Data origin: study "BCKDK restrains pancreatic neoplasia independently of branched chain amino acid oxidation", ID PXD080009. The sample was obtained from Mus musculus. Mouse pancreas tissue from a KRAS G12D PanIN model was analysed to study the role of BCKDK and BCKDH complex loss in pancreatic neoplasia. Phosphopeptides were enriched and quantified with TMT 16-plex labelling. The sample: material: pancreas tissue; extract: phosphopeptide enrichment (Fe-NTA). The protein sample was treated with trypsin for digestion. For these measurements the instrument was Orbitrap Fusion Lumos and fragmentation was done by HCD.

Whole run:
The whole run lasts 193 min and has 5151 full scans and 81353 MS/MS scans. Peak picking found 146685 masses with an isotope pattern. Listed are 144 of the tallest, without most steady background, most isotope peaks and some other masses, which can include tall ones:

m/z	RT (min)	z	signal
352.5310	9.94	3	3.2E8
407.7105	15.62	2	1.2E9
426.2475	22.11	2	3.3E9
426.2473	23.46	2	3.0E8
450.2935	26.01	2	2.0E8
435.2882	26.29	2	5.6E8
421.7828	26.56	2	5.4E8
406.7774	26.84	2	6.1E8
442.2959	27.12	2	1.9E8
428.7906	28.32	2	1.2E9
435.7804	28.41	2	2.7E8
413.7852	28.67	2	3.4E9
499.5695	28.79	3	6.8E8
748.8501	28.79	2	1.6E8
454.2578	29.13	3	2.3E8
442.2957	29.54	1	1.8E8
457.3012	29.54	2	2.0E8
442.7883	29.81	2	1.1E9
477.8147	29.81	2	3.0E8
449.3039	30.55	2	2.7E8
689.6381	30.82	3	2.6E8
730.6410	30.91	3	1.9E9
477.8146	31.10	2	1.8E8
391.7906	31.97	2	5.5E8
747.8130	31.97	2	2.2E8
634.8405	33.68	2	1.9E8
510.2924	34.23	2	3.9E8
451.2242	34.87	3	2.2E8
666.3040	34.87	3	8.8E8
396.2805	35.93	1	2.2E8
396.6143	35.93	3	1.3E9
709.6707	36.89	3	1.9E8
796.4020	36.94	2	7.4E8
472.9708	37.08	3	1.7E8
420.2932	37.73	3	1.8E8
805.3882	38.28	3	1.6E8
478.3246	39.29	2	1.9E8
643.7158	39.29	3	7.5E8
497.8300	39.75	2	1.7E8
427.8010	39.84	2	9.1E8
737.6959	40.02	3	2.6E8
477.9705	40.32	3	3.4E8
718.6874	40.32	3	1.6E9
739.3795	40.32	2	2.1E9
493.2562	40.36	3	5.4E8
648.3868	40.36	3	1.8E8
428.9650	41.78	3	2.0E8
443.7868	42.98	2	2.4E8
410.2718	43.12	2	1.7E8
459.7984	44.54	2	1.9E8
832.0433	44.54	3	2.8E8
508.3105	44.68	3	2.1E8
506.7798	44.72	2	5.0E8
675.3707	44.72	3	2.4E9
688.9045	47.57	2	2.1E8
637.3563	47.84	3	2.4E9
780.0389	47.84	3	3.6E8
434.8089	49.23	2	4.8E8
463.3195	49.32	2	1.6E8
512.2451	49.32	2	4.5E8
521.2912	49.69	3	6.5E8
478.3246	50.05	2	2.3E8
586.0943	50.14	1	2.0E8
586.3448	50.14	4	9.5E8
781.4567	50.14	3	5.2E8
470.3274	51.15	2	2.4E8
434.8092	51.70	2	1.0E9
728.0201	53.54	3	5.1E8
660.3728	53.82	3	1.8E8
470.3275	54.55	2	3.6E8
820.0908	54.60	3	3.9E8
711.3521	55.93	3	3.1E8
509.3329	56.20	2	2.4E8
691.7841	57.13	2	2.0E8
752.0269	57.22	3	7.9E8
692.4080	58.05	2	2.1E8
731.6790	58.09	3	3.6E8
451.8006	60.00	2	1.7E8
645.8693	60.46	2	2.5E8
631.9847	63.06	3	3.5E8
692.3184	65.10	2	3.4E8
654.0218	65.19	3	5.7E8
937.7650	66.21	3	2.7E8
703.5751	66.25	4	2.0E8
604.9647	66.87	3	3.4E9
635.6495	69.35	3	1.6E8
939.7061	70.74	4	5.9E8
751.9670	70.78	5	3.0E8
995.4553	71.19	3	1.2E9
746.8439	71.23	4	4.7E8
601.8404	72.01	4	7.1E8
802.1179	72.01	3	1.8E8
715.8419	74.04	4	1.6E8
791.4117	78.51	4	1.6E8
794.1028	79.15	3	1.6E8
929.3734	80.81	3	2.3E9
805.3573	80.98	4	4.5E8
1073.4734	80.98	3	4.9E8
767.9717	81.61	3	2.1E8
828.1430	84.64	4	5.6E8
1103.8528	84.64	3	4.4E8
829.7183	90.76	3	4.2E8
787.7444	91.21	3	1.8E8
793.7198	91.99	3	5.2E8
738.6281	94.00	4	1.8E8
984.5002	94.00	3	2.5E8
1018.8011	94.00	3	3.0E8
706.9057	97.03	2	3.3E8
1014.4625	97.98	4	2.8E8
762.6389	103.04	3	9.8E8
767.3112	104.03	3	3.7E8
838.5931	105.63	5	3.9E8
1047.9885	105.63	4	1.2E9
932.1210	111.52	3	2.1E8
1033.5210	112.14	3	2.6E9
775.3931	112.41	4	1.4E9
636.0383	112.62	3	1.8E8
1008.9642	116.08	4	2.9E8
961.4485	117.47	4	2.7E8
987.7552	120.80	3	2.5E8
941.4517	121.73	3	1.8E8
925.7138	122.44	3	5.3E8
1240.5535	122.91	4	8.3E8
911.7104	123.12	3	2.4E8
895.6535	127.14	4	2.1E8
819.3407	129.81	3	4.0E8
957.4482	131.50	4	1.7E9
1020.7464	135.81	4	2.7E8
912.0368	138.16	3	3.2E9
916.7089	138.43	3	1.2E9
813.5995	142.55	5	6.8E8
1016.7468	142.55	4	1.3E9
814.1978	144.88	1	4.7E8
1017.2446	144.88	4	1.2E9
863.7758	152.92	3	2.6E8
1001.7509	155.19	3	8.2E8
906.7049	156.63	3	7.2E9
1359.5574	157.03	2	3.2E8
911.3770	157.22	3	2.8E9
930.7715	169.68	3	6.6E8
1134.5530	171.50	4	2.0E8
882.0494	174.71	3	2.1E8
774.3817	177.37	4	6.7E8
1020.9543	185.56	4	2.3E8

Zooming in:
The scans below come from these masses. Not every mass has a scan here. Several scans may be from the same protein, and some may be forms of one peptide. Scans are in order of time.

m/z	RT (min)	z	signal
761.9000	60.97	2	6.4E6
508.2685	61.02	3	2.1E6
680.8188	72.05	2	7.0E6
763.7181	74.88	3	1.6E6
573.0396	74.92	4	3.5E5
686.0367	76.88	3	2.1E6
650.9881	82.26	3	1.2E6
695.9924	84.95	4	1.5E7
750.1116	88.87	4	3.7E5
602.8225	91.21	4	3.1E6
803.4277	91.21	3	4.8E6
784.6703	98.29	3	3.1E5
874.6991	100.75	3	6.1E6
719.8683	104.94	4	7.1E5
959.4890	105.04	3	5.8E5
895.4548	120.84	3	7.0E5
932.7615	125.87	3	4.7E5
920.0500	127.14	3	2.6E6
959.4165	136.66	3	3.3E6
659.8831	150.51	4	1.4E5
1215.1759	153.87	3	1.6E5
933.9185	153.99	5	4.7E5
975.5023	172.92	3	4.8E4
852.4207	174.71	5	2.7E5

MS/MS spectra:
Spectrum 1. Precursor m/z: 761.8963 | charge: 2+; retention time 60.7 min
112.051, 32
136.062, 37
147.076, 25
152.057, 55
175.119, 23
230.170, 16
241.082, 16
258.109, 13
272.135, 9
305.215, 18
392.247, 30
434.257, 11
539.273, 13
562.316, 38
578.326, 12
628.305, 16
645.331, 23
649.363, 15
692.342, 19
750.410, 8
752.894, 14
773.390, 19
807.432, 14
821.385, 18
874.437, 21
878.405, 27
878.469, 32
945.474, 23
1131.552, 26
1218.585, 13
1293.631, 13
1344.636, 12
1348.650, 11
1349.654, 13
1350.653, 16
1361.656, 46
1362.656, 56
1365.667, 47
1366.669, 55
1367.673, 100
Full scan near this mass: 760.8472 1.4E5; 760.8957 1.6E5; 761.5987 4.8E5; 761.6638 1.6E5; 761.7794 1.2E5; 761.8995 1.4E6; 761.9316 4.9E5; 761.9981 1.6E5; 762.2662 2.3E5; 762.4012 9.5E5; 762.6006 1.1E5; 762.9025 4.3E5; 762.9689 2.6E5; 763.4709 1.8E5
Suggested sequence: [TMTpro]-SWATGAPSTANR (0.99)
Ions assigned: 175.119 (y1) | 272.135 (y2-NH3) | 305.215 (cleaved tag) | 392.247 (b1) | 578.326 (b2) | 628.305 (y6-NH3) | 645.331 (y6) | 649.363 (b3) | 750.410 (b4) | 752.894 (precursor-H2O²⁺) | 773.390 (y8) | 807.432 (b5) | 874.437 (y9) | 878.469 (b6) | 945.474 (y10) | 1131.552 (y11)

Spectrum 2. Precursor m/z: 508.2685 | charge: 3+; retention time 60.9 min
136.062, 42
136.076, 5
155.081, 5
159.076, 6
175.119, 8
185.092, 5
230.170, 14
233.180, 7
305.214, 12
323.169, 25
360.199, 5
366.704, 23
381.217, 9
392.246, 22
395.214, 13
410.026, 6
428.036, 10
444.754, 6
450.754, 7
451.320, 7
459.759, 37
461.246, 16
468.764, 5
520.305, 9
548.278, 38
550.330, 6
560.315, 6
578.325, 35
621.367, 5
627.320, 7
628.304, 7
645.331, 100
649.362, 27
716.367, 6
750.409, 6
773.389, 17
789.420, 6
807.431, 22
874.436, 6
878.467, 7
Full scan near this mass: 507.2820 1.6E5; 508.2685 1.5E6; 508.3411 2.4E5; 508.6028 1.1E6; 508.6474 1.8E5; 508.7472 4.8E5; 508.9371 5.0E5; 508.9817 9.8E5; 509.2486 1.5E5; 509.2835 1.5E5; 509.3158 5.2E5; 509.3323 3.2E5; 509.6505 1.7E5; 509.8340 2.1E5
Same neutral mass as scan 1, in a different charge state and at about the same time. Shared peaks include that scan's b3, b4, b5, b6, y1, y6, y8 and y9.
Suggested sequence: [TMTpro]-SWATGAPSTANR (0.99)
Ions assigned: 159.076 (internal TG) | 175.119 (y1) | 185.092 (internal PS) | 305.214 (cleaved tag) | 323.169 (y6²⁺) | 360.199 (y3) | 392.246 (b1) | 461.246 (y4) | 548.278 (y5) | 550.330 (a2) | 560.315 (b2-H2O) | 578.325 (b2) | 621.367 (a3) | 627.320 (y6-H2O) | 628.304 (y6-NH3) | 645.331 (y6) | 649.362 (b3) | 716.367 (y7) | 750.409 (b4) | 773.389 (y8) | 789.420 (b5-H2O) | 807.431 (b5) | 874.436 (y9) | 878.467 (b6)

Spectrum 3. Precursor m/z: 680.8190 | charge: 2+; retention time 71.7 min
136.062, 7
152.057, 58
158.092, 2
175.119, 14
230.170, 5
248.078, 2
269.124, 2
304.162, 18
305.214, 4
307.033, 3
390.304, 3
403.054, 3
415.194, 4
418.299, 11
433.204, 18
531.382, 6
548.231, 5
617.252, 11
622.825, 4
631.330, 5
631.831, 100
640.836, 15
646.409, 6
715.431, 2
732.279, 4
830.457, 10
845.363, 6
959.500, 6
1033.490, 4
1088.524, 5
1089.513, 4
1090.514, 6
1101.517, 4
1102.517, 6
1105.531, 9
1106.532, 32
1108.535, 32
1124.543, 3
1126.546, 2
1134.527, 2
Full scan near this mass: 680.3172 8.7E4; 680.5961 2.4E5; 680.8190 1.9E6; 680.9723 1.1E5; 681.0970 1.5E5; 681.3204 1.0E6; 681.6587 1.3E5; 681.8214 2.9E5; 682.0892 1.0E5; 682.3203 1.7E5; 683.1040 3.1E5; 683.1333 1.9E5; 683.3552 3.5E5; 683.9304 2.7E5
Suggested sequence: [TMTpro]-LLDS[Phospho]DEER (0.99)
Ions assigned: 158.092 (y1-NH3) | 175.119 (y1) | 304.162 (y2) | 305.214 (cleaved tag) | 390.304 (a1) | 415.194 (y3-H2O) | 418.299 (b1) | 433.204 (y3) | 531.382 (b2) | 548.231 (y4) | 617.252 (y5-H3PO4) | 631.831 (precursor-H3PO4²⁺) | 646.409 (b3) | 715.431 (b4-H3PO4) | 732.279 (y6-H3PO4) | 830.457 (b5-H3PO4) | 845.363 (y7-H3PO4) | 959.500 (b6-H3PO4)

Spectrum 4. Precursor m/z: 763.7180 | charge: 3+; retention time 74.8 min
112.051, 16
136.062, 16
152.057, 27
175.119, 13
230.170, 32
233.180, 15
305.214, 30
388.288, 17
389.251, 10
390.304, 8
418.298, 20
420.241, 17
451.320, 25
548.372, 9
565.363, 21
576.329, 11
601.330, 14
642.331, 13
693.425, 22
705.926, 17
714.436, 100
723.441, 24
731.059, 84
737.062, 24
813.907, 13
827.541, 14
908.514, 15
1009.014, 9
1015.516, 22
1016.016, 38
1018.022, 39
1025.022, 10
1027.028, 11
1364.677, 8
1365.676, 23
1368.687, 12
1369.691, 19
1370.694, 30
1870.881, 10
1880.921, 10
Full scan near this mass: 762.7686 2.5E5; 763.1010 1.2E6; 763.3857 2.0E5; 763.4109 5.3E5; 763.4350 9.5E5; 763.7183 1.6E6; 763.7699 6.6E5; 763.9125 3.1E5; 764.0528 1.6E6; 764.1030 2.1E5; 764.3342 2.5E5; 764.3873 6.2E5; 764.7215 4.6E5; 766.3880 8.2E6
Suggested sequence: [TMTpro]-LYNSEESRPYT[Phospho]NK[TMTpro] (0.90)
Ions assigned: 305.214 (cleaved tag) | 390.304 (a1) | 418.298 (b1) | 451.320 (y1) | 565.363 (y2) | 576.329 (y7-H3PO4²⁺) | 642.331 (b8²⁺) | 731.059 (precursor-H3PO4³⁺) | 813.907 (b11-H3PO4²⁺) | 908.514 (y5-H3PO4)

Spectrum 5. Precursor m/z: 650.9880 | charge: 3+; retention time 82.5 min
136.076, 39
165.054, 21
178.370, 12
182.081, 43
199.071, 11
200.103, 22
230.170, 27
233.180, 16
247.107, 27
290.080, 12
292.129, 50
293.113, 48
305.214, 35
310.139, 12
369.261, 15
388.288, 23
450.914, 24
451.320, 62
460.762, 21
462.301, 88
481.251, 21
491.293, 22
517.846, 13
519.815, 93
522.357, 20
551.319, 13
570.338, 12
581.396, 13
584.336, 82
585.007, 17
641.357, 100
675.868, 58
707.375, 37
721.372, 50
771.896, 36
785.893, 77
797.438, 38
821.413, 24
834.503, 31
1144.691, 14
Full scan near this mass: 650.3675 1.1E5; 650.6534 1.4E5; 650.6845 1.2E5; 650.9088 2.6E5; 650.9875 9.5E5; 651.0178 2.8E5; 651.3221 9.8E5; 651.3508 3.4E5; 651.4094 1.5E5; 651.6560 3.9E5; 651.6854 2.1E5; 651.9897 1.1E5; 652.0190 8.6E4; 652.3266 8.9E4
Suggested sequence: [TMTpro]-WK[TMTpro]DENC[Carbamidomethyl]EAQY (0.99)
Ions assigned: 136.076 (Y immonium) | 182.081 (y1) | 200.103 (internal AQ) | 290.080 (internal C[Carbamidomethyl]E) | 292.129 (y2-H2O) | 293.113 (y2-NH3) | 305.214 (cleaved tag) | 310.139 (y2) | 462.301 (b2²⁺) | 491.293 (b1) | 519.815 (b3²⁺) | 584.336 (b4²⁺) | 641.357 (b5²⁺) | 721.372 (b6²⁺) | 785.893 (b7²⁺) | 821.413 (b8²⁺)

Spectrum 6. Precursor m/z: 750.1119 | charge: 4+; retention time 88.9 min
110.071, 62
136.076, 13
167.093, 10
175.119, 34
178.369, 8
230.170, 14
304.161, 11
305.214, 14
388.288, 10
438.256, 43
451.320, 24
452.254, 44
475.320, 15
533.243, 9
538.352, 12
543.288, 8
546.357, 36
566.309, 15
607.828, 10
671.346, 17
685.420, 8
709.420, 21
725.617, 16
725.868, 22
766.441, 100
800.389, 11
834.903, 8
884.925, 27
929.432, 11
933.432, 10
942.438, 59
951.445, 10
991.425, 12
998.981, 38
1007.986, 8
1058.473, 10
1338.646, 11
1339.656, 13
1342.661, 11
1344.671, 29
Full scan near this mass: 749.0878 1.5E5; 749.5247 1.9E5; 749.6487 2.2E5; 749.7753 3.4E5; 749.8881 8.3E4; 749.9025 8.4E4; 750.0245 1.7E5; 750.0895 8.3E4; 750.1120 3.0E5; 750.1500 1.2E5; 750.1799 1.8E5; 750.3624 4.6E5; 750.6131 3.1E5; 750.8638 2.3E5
Suggested sequence: [TMTpro]-GLAYGHIDT[Phospho]VVARDSEEEGAGPVDR (0.75); [TMTpro]-GLAYGHIDTVVARDS[Phospho]EEEGAGPVDR (0.20)
Same sequence; the site is what is uncertain.
Ions assigned (best match): 110.071 (H immonium) | 136.076 (Y immonium) | 175.119 (y1) | 305.214 (cleaved tag) | 452.254 (b6²⁺) | 475.320 (b2) | 543.288 (y5) | 546.357 (b3) | 566.309 (b8²⁺) | 607.828 (b9-H3PO4²⁺) | 671.346 (y7) | 709.420 (b4) | 725.617 (precursor-H3PO4⁴⁺) | 725.868 (precursor-H3PO4⁴⁺ isotope) | 766.441 (b5) | 800.389 (y8) | 884.925 (y17-H3PO4²⁺) | 929.432 (y9) | 942.438 (y18-H3PO4²⁺) | 991.425 (y18²⁺) | 998.981 (y19-H3PO4²⁺) | 1058.473 (y10)

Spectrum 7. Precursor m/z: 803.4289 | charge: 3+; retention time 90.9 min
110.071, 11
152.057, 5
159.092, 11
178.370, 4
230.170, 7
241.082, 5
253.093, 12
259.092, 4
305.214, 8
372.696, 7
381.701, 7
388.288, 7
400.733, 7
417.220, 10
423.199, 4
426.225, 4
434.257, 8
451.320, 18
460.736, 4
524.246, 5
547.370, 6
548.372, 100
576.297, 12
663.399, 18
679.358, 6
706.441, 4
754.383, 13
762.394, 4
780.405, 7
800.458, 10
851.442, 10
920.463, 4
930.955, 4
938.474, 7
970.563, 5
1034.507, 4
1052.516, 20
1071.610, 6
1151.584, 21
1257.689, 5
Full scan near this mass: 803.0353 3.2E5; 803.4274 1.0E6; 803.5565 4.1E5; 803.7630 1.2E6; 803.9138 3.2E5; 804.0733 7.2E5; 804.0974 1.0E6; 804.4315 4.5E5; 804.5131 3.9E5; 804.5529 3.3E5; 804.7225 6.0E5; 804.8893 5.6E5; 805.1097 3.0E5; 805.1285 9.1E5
Suggested sequence: [TMTpro]-ESGTTASNVWTGLHDPK[TMTpro] (0.99)
Ions assigned: 110.071 (H immonium) | 159.092 (W immonium) | 253.093 (internal HD) | 305.214 (cleaved tag) | 400.733 (y4²⁺) | 423.199 (internal GLHD) | 434.257 (b1) | 451.320 (y1) | 548.372 (y2) | 663.399 (y3) | 679.358 (b4) | 762.394 (b5-H2O) | 780.405 (b5) | 800.458 (y4) | 851.442 (b6) | 920.463 (b7-H2O) | 930.955 (b15²⁺) | 938.474 (b7) | 970.563 (y6) | 1034.507 (b8-H2O) | 1052.516 (b8) | 1071.610 (y7) | 1151.584 (b9) | 1257.689 (y8)

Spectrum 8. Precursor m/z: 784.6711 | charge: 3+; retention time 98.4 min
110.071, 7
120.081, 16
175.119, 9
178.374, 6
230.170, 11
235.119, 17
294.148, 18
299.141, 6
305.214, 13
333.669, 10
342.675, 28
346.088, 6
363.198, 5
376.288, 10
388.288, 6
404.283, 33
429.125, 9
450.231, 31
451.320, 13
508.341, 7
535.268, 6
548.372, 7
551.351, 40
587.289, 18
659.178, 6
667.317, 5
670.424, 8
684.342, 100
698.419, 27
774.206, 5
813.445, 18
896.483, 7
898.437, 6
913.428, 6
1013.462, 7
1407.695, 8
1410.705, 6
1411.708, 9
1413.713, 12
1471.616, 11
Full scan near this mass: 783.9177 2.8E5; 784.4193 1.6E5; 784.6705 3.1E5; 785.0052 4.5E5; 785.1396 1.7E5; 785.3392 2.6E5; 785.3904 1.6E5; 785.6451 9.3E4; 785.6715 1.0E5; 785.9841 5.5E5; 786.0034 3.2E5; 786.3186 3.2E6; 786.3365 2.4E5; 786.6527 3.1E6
Suggested sequence: [TMTpro]-VFFDT[Phospho]DDDDDVPHSTSR (0.99)
Ions assigned: 110.071 (H immonium) | 120.081 (F immonium) | 175.119 (y1) | 235.119 (internal PH) | 294.148 (y5²⁺) | 305.214 (cleaved tag) | 333.669 (y6-H2O²⁺) | 342.675 (y6²⁺) | 346.088 (internal DDD) | 363.198 (y3) | 376.288 (a1) | 404.283 (b1) | 450.231 (y4) | 551.351 (b2) | 587.289 (y5) | 667.317 (y6-NH3) | 670.424 (a3) | 684.342 (y6) | 698.419 (b3) | 813.445 (b4) | 896.483 (b5-H3PO4) | 898.437 (y8) | 1013.462 (y9) | 1471.616 (b10-H3PO4)

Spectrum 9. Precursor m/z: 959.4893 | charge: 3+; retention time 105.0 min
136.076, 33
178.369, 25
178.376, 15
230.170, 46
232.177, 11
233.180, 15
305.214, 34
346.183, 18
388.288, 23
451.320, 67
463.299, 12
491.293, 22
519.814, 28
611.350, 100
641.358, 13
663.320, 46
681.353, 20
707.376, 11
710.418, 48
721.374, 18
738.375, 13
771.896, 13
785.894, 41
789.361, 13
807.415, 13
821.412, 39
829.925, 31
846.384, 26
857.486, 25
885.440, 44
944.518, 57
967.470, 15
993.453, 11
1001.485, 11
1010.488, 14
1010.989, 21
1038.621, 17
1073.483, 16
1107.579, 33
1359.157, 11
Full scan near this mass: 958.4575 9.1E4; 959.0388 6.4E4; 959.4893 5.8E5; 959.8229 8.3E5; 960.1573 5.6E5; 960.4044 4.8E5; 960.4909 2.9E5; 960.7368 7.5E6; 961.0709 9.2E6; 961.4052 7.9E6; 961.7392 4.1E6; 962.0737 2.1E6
Against scan 5, the neutral mass is about 925.50 Da heavier. Shared peaks include scan 5's b1, b3²⁺, b5²⁺, b6²⁺, b7²⁺ and b8²⁺. Shifted by that mass: that scan's y1 to 1107.579 (y6 here).
Suggested sequence: [TMTpro]-WK[TMTpro]DENC[Carbamidomethyl]EAQYSFVC[Carbamidomethyl]K[TMTpro] (0.99)
Ions assigned: 136.076 (Y immonium) | 305.214 (cleaved tag) | 451.320 (y1) | 463.299 (a1) | 491.293 (b1) | 519.814 (b3²⁺) | 611.350 (y2) | 641.358 (b5²⁺) | 710.418 (y3) | 721.374 (b6²⁺) | 785.894 (b7²⁺) | 821.412 (b8²⁺) | 857.486 (y4) | 885.440 (b9²⁺) | 944.518 (y5) | 1001.485 (b11-H2O²⁺) | 1010.488 (b11²⁺) | 1010.989 (b11²⁺ isotope) | 1038.621 (b3) | 1107.579 (y6)

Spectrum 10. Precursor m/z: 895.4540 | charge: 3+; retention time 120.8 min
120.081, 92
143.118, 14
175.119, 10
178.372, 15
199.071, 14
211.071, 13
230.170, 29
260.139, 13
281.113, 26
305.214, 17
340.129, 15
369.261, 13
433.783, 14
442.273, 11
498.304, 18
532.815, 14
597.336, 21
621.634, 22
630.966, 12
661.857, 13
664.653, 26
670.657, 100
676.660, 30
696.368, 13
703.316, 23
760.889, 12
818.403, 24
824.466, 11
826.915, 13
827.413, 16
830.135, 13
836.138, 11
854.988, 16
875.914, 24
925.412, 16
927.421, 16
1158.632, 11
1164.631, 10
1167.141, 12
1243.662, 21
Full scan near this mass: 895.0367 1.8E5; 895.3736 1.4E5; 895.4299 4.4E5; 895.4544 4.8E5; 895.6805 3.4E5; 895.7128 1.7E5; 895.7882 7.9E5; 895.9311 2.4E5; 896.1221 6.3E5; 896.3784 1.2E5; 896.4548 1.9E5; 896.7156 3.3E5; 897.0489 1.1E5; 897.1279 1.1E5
Suggested sequence: [TMTpro]-HS[Phospho]SIS[Phospho]PVRLPLNSSLGAELSR (0.30); [TMTpro]-HSS[Phospho]IS[Phospho]PVRLPLNSSLGAELSR (0.20); [TMTpro]-HS[Phospho]S[Phospho]ISPVRLPLNSSLGAELSR (0.05); anything else (0.45)
Same sequence; the site is what is uncertain.
Ions assigned (best match): 175.119 (y1) | 305.214 (cleaved tag) | 442.273 (b1) | 854.988 (y16²⁺) | 1243.662 (y12)

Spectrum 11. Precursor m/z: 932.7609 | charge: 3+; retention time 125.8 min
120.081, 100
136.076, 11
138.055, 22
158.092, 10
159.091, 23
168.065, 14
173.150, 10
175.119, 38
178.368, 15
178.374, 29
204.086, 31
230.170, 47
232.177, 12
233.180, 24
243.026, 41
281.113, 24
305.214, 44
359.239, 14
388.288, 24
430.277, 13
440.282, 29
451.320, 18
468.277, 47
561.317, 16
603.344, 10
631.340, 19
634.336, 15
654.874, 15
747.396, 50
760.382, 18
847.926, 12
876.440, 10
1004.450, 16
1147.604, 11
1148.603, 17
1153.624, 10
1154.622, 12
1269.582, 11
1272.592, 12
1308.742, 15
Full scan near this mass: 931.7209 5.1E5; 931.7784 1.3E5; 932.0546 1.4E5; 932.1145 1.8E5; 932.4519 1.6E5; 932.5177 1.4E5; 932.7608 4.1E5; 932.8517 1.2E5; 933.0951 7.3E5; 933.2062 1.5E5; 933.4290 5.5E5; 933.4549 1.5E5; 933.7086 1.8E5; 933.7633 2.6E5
Suggested sequence: [TMTpro]-YYEEDS[Phospho]DSDK[TMTpro]EWMAALR (0.60); [TMTpro]-YYEEDSDS[Phospho]DK[TMTpro]EWMAALR (0.35)
Same sequence; the site is what is uncertain.
Ions assigned (best match): 136.076 (Y immonium) | 158.092 (y1-NH3) | 159.091 (W immonium) | 175.119 (y1) | 305.214 (cleaved tag) | 359.239 (y3) | 430.277 (y4) | 440.282 (a1) | 468.277 (b1) | 561.317 (y5) | 603.344 (a2) | 631.340 (b2) | 654.874 (y8²⁺) | 747.396 (y6) | 760.382 (b3) | 847.926 (y12-H3PO4²⁺) | 876.440 (y7) | 1004.450 (b5) | 1308.742 (y8)

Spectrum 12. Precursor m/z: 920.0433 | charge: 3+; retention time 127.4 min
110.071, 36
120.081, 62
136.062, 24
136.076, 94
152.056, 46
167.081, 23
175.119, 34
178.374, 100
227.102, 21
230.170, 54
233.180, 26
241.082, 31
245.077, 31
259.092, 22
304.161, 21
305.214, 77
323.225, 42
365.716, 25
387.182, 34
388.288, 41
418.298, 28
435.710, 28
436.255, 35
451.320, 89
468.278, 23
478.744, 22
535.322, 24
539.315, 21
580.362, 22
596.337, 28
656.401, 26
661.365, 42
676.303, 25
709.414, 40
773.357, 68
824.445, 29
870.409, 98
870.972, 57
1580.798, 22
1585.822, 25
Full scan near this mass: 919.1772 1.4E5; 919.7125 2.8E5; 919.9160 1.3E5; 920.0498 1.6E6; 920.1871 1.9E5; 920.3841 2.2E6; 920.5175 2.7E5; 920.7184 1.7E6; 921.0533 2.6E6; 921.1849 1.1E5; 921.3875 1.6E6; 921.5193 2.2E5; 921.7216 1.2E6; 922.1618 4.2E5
Suggested sequence: [TMTpro]-YAGLDDT[Phospho]DS[Phospho]EDELPPGWEER (0.99)
Ions assigned: 136.076 (Y immonium) | 175.119 (y1) | 304.161 (y2) | 305.214 (cleaved tag) | 387.182 (y6²⁺) | 435.710 (y7²⁺) | 468.278 (b1) | 539.315 (b2) | 596.337 (b3) | 676.303 (y5) | 709.414 (b4) | 773.357 (y6) | 824.445 (b5) | 870.409 (y7)

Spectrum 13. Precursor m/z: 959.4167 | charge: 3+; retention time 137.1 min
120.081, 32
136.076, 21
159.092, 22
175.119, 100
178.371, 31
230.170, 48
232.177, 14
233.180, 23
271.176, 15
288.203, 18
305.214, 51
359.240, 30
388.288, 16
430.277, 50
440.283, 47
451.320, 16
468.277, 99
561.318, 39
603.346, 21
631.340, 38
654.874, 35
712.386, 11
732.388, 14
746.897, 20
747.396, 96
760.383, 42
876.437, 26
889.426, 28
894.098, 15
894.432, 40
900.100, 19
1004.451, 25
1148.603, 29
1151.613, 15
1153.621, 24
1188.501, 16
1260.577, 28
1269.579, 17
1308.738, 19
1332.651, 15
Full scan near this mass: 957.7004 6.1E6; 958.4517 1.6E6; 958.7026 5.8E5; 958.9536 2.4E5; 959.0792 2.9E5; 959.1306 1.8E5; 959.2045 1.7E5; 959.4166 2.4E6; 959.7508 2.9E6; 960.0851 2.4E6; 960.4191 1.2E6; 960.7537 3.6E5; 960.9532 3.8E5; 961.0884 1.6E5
Suggested sequence: [TMTpro]-YYEEDS[Phospho]DS[Phospho]DK[TMTpro]EWMAALR (0.99)
Ions assigned: 136.076 (Y immonium) | 159.092 (W immonium) | 175.119 (y1) | 271.176 (y2-NH3) | 288.203 (y2) | 305.214 (cleaved tag) | 359.240 (y3) | 430.277 (y4) | 440.283 (a1) | 468.277 (b1) | 561.318 (y5) | 603.346 (a2) | 631.340 (b2) | 654.874 (y8²⁺) | 712.386 (y9²⁺) | 732.388 (a3) | 746.897 (y10-H3PO4²⁺) | 747.396 (y6) | 760.383 (b3) | 876.437 (y7) | 889.426 (b4) | 1004.451 (b5) | 1188.501 (b7-H3PO4) | 1308.738 (y8)

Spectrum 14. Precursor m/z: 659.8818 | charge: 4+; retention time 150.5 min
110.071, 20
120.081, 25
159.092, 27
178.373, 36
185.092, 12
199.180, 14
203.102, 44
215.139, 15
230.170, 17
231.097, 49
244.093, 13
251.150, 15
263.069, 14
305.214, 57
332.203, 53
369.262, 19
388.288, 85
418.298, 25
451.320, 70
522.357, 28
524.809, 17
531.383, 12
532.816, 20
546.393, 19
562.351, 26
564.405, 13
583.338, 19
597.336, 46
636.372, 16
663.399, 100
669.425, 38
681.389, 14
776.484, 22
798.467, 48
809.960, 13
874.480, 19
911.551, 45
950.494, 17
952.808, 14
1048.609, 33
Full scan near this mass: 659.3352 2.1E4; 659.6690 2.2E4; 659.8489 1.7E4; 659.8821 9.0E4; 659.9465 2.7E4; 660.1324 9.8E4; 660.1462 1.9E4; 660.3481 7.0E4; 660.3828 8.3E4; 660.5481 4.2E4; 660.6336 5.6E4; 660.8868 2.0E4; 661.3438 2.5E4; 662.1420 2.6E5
Suggested sequence: TEK[TMTpro]LLETIDQLHLEFAK[TMTpro] (0.99)
Ions assigned: 110.071 (H immonium) | 120.081 (F immonium) | 203.102 (a2) | 215.139 (internal TI) | 231.097 (b2) | 244.093 (internal DQ) | 251.150 (internal LH) | 305.214 (cleaved tag) | 332.203 (b3²⁺) | 451.320 (y1) | 522.357 (y2) | 524.809 (y6²⁺) | 546.393 (internal K[TMTpro]L) | 562.351 (internal EK[TMTpro]) | 636.372 (y8-H2O²⁺) | 663.399 (b3) | 669.425 (y3) | 776.484 (b4) | 798.467 (y4) | 809.960 (y11²⁺) | 874.480 (y12²⁺) | 911.551 (y5) | 1048.609 (y6)

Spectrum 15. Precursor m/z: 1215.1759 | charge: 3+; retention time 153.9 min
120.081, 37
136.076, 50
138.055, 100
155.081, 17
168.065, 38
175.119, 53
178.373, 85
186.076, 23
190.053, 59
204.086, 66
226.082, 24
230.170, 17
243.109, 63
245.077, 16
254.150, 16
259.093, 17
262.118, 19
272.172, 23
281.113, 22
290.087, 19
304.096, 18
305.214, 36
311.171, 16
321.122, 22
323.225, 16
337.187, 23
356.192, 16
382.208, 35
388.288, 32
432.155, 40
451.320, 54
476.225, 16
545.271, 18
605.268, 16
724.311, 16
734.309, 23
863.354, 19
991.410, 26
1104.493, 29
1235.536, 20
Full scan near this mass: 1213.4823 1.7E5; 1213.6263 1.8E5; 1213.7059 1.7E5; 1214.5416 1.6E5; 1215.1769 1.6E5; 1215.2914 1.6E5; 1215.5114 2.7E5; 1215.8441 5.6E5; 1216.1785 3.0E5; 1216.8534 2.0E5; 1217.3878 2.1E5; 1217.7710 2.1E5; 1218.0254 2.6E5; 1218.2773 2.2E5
Suggested sequence: [Acetyl]-M[Oxidation]NQIEPGVQYNYVYDEDEYMIQEEEWDR (0.90)
Ions assigned: 136.076 (Y immonium) | 175.119 (y1) | 190.053 (b1) | 254.150 (internal PGV) | 304.096 (b2) | 356.192 (internal NQI) | 382.208 (internal PGVQ) | 432.155 (b3) | 476.225 (y3) | 545.271 (internal PGVQY) | 605.268 (y4) | 734.309 (y5) | 863.354 (y6) | 991.410 (y7) | 1104.493 (y8) | 1235.536 (y9)

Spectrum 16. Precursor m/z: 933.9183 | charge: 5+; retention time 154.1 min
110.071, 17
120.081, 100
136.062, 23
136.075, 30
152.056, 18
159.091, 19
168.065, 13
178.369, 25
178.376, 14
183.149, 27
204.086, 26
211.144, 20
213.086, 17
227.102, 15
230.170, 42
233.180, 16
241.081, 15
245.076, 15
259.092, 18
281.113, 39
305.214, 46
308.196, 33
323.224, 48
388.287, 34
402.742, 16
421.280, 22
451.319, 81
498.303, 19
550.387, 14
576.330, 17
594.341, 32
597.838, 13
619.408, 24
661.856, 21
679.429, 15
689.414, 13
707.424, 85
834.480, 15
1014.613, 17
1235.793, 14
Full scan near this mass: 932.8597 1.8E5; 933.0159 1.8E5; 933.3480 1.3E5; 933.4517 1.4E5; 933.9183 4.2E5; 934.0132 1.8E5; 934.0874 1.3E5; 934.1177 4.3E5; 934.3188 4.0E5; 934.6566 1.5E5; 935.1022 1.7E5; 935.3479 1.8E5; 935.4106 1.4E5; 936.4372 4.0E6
Suggested sequence: [TMTpro]-TSTLPPLPLPPLLPGDDDMDS[Phospho]PK[TMTpro]ETLPSK[TMTpro]PAK[TMTpro] selected as M+1 (0.50); [TMTpro]-TSTLPPLPLPPLLPGDDDMDSPK[TMTpro]ET[Phospho]LPSK[TMTpro]PAK[TMTpro] selected as M+1 (0.05); anything else (0.45)
Same sequence; the site is what is uncertain.
Ions assigned (best match): 305.214 (cleaved tag) | 308.196 (internal LPP) | 421.280 (internal LPPL) | 451.319 (y1) | 576.330 (b3-H2O) | 594.341 (b3) | 619.408 (y3) | 679.429 (a4) | 689.414 (b4-H2O) | 707.424 (b4) | 1014.613 (b7) | 1235.793 (y6)

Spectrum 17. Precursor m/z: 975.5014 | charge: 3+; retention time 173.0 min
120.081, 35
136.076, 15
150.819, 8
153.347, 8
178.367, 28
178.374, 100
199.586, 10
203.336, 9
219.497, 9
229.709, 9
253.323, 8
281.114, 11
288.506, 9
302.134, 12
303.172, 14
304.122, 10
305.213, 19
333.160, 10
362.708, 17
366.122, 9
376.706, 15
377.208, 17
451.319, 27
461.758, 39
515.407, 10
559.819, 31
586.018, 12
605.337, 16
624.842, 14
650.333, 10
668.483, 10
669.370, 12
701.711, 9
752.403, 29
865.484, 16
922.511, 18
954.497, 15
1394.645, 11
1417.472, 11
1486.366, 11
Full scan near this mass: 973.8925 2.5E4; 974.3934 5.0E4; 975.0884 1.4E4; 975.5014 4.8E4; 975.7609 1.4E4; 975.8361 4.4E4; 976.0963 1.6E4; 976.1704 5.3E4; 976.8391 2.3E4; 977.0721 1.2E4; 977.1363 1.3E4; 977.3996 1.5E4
Suggested sequence: [TMTpro]-HYFIGITEAVWDYASGTEEK[TMTpro] (0.90)
Ions assigned: 120.081 (F immonium) | 136.076 (Y immonium) | 302.134 (internal TEA) | 303.172 (b2²⁺) | 305.213 (cleaved tag) | 376.706 (b3²⁺) | 451.319 (y1) | 461.758 (b5²⁺) | 559.819 (b7-H2O²⁺) | 605.337 (b2) | 752.403 (b3) | 865.484 (b4) | 922.511 (b5) | 954.497 (y6)

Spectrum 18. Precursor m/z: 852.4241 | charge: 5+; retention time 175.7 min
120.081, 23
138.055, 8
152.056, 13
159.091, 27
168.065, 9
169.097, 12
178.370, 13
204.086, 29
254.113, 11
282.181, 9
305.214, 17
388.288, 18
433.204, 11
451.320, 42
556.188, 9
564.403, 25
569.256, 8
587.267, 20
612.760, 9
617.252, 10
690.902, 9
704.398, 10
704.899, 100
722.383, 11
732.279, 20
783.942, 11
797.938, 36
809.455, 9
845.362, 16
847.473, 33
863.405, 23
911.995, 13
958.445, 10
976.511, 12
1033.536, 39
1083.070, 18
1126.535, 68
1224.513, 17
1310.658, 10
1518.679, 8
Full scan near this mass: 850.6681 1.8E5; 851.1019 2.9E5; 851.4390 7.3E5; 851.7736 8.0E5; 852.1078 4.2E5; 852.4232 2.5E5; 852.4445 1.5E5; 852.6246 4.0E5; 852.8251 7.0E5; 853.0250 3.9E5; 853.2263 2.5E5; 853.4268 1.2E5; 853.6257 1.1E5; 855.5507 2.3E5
Suggested sequence: [TMTpro]-AQEDDLK[TMTpro]WVEENVPSSVTDVALPALLDS[Phospho]DEER (0.90)
Ions assigned: 159.091 (W immonium) | 169.097 (internal PA) | 282.181 (internal ALP) | 305.214 (cleaved tag) | 433.204 (y3) | 587.267 (internal PSSVTD) | 612.760 (y10²⁺) | 617.252 (y5-H3PO4) | 704.899 (b7²⁺) | 732.279 (y6-H3PO4) | 797.938 (b8²⁺) | 845.362 (y7-H3PO4) | 847.473 (b9²⁺) | 863.405 (b5) | 911.995 (b10²⁺) | 958.445 (y8-H3PO4) | 976.511 (b11²⁺) | 1033.536 (b12²⁺) | 1083.070 (b13²⁺) | 1126.535 (y10-H3PO4) | 1224.513 (y10) | 1310.658 (y12-H3PO4)

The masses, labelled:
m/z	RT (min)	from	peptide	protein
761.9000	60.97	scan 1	[TMTpro]-SWATGAPSTANR	Reg2
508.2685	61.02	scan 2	[TMTpro]-SWATGAPSTANR	Reg2
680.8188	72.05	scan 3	[TMTpro]-LLDS[Phospho]DEER	Tmem87a
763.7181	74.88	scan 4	[TMTpro]-LYNSEESRPYT[Phospho]NK[TMTpro]	Cdk12
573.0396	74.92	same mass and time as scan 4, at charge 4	[TMTpro]-LYNSEESRPYT[Phospho]NK[TMTpro]	Cdk12
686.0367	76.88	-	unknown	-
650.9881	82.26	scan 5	[TMTpro]-WK[TMTpro]DENC[Carbamidomethyl]EAQY	Reg2
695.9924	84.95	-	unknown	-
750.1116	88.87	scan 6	[TMTpro]-GLAYGHIDT[Phospho]VVARDSEEEGAGPVDR (site uncertain)	Pja1
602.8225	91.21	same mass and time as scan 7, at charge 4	[TMTpro]-ESGTTASNVWTGLHDPK[TMTpro]	Reg2
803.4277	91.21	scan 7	[TMTpro]-ESGTTASNVWTGLHDPK[TMTpro]	Reg2
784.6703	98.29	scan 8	[TMTpro]-VFFDT[Phospho]DDDDDVPHSTSR	Pja1
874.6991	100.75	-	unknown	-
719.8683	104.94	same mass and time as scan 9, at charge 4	[TMTpro]-WK[TMTpro]DENC[Carbamidomethyl]EAQYSFVC[Carbamidomethyl]K[TMTpro]	Reg2
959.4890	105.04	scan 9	[TMTpro]-WK[TMTpro]DENC[Carbamidomethyl]EAQYSFVC[Carbamidomethyl]K[TMTpro]	Reg2
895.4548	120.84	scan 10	[TMTpro]-HS[Phospho]SIS[Phospho]PVRLPLNSSLGAELSR (only a guess)	Cdk12, if the peptide is right
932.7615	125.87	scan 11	[TMTpro]-YYEEDS[Phospho]DSDK[TMTpro]EWMAALR (site uncertain)	Pja1
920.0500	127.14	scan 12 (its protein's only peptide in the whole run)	[TMTpro]-YAGLDDT[Phospho]DS[Phospho]EDELPPGWEER	Wwox (rests on one peptide)
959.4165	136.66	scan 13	[TMTpro]-YYEEDS[Phospho]DS[Phospho]DK[TMTpro]EWMAALR	Pja1
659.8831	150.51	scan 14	TEK[TMTpro]LLETIDQLHLEFAK[TMTpro]	Actn2
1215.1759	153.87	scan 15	[Acetyl]-M[Oxidation]NQIEPGVQYNYVYDEDEYMIQEEEWDR	Actn2
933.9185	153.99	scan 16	[TMTpro]-TSTLPPLPLPPLLPGDDDMDS[Phospho]PK[TMTpro]ETLPSK[TMTpro]PAK[TMTpro] selected as M+1 (uncertain)	Cdk12, if the peptide is right
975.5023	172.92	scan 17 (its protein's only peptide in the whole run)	[TMTpro]-HYFIGITEAVWDYASGTEEK[TMTpro]	Cp (rests on one peptide)
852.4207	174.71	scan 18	[TMTpro]-AQEDDLK[TMTpro]WVEENVPSSVTDVALPALLDS[Phospho]DEER	Tmem87a

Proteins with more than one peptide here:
- Scans 1, 2, 5, 7 and 9: 4 peptides of Lithostathine-2 (Reg2, Q08731). These scans cover residues 97-113, 130-141 and 156-170 of its 173 residues.
- Scans 3 and 18: 2 peptides of Transmembrane protein 87A (Tmem87a, Q8BXN9). These scans cover residues 513-544 of its 555 residues.
- Scans 6, 8, 11 and 13: 3 peptides of E3 ubiquitin-protein ligase Praja-1 (Pja1, O55176). These scans cover residues 74-98, 227-243 and 312-328 of its 578 residues.
- Scans 14 and 15: 2 peptides of Alpha-actinin-2 (Actn2, Q9JI91). These scans cover residues 1-28 and 507-523 of its 894 residues.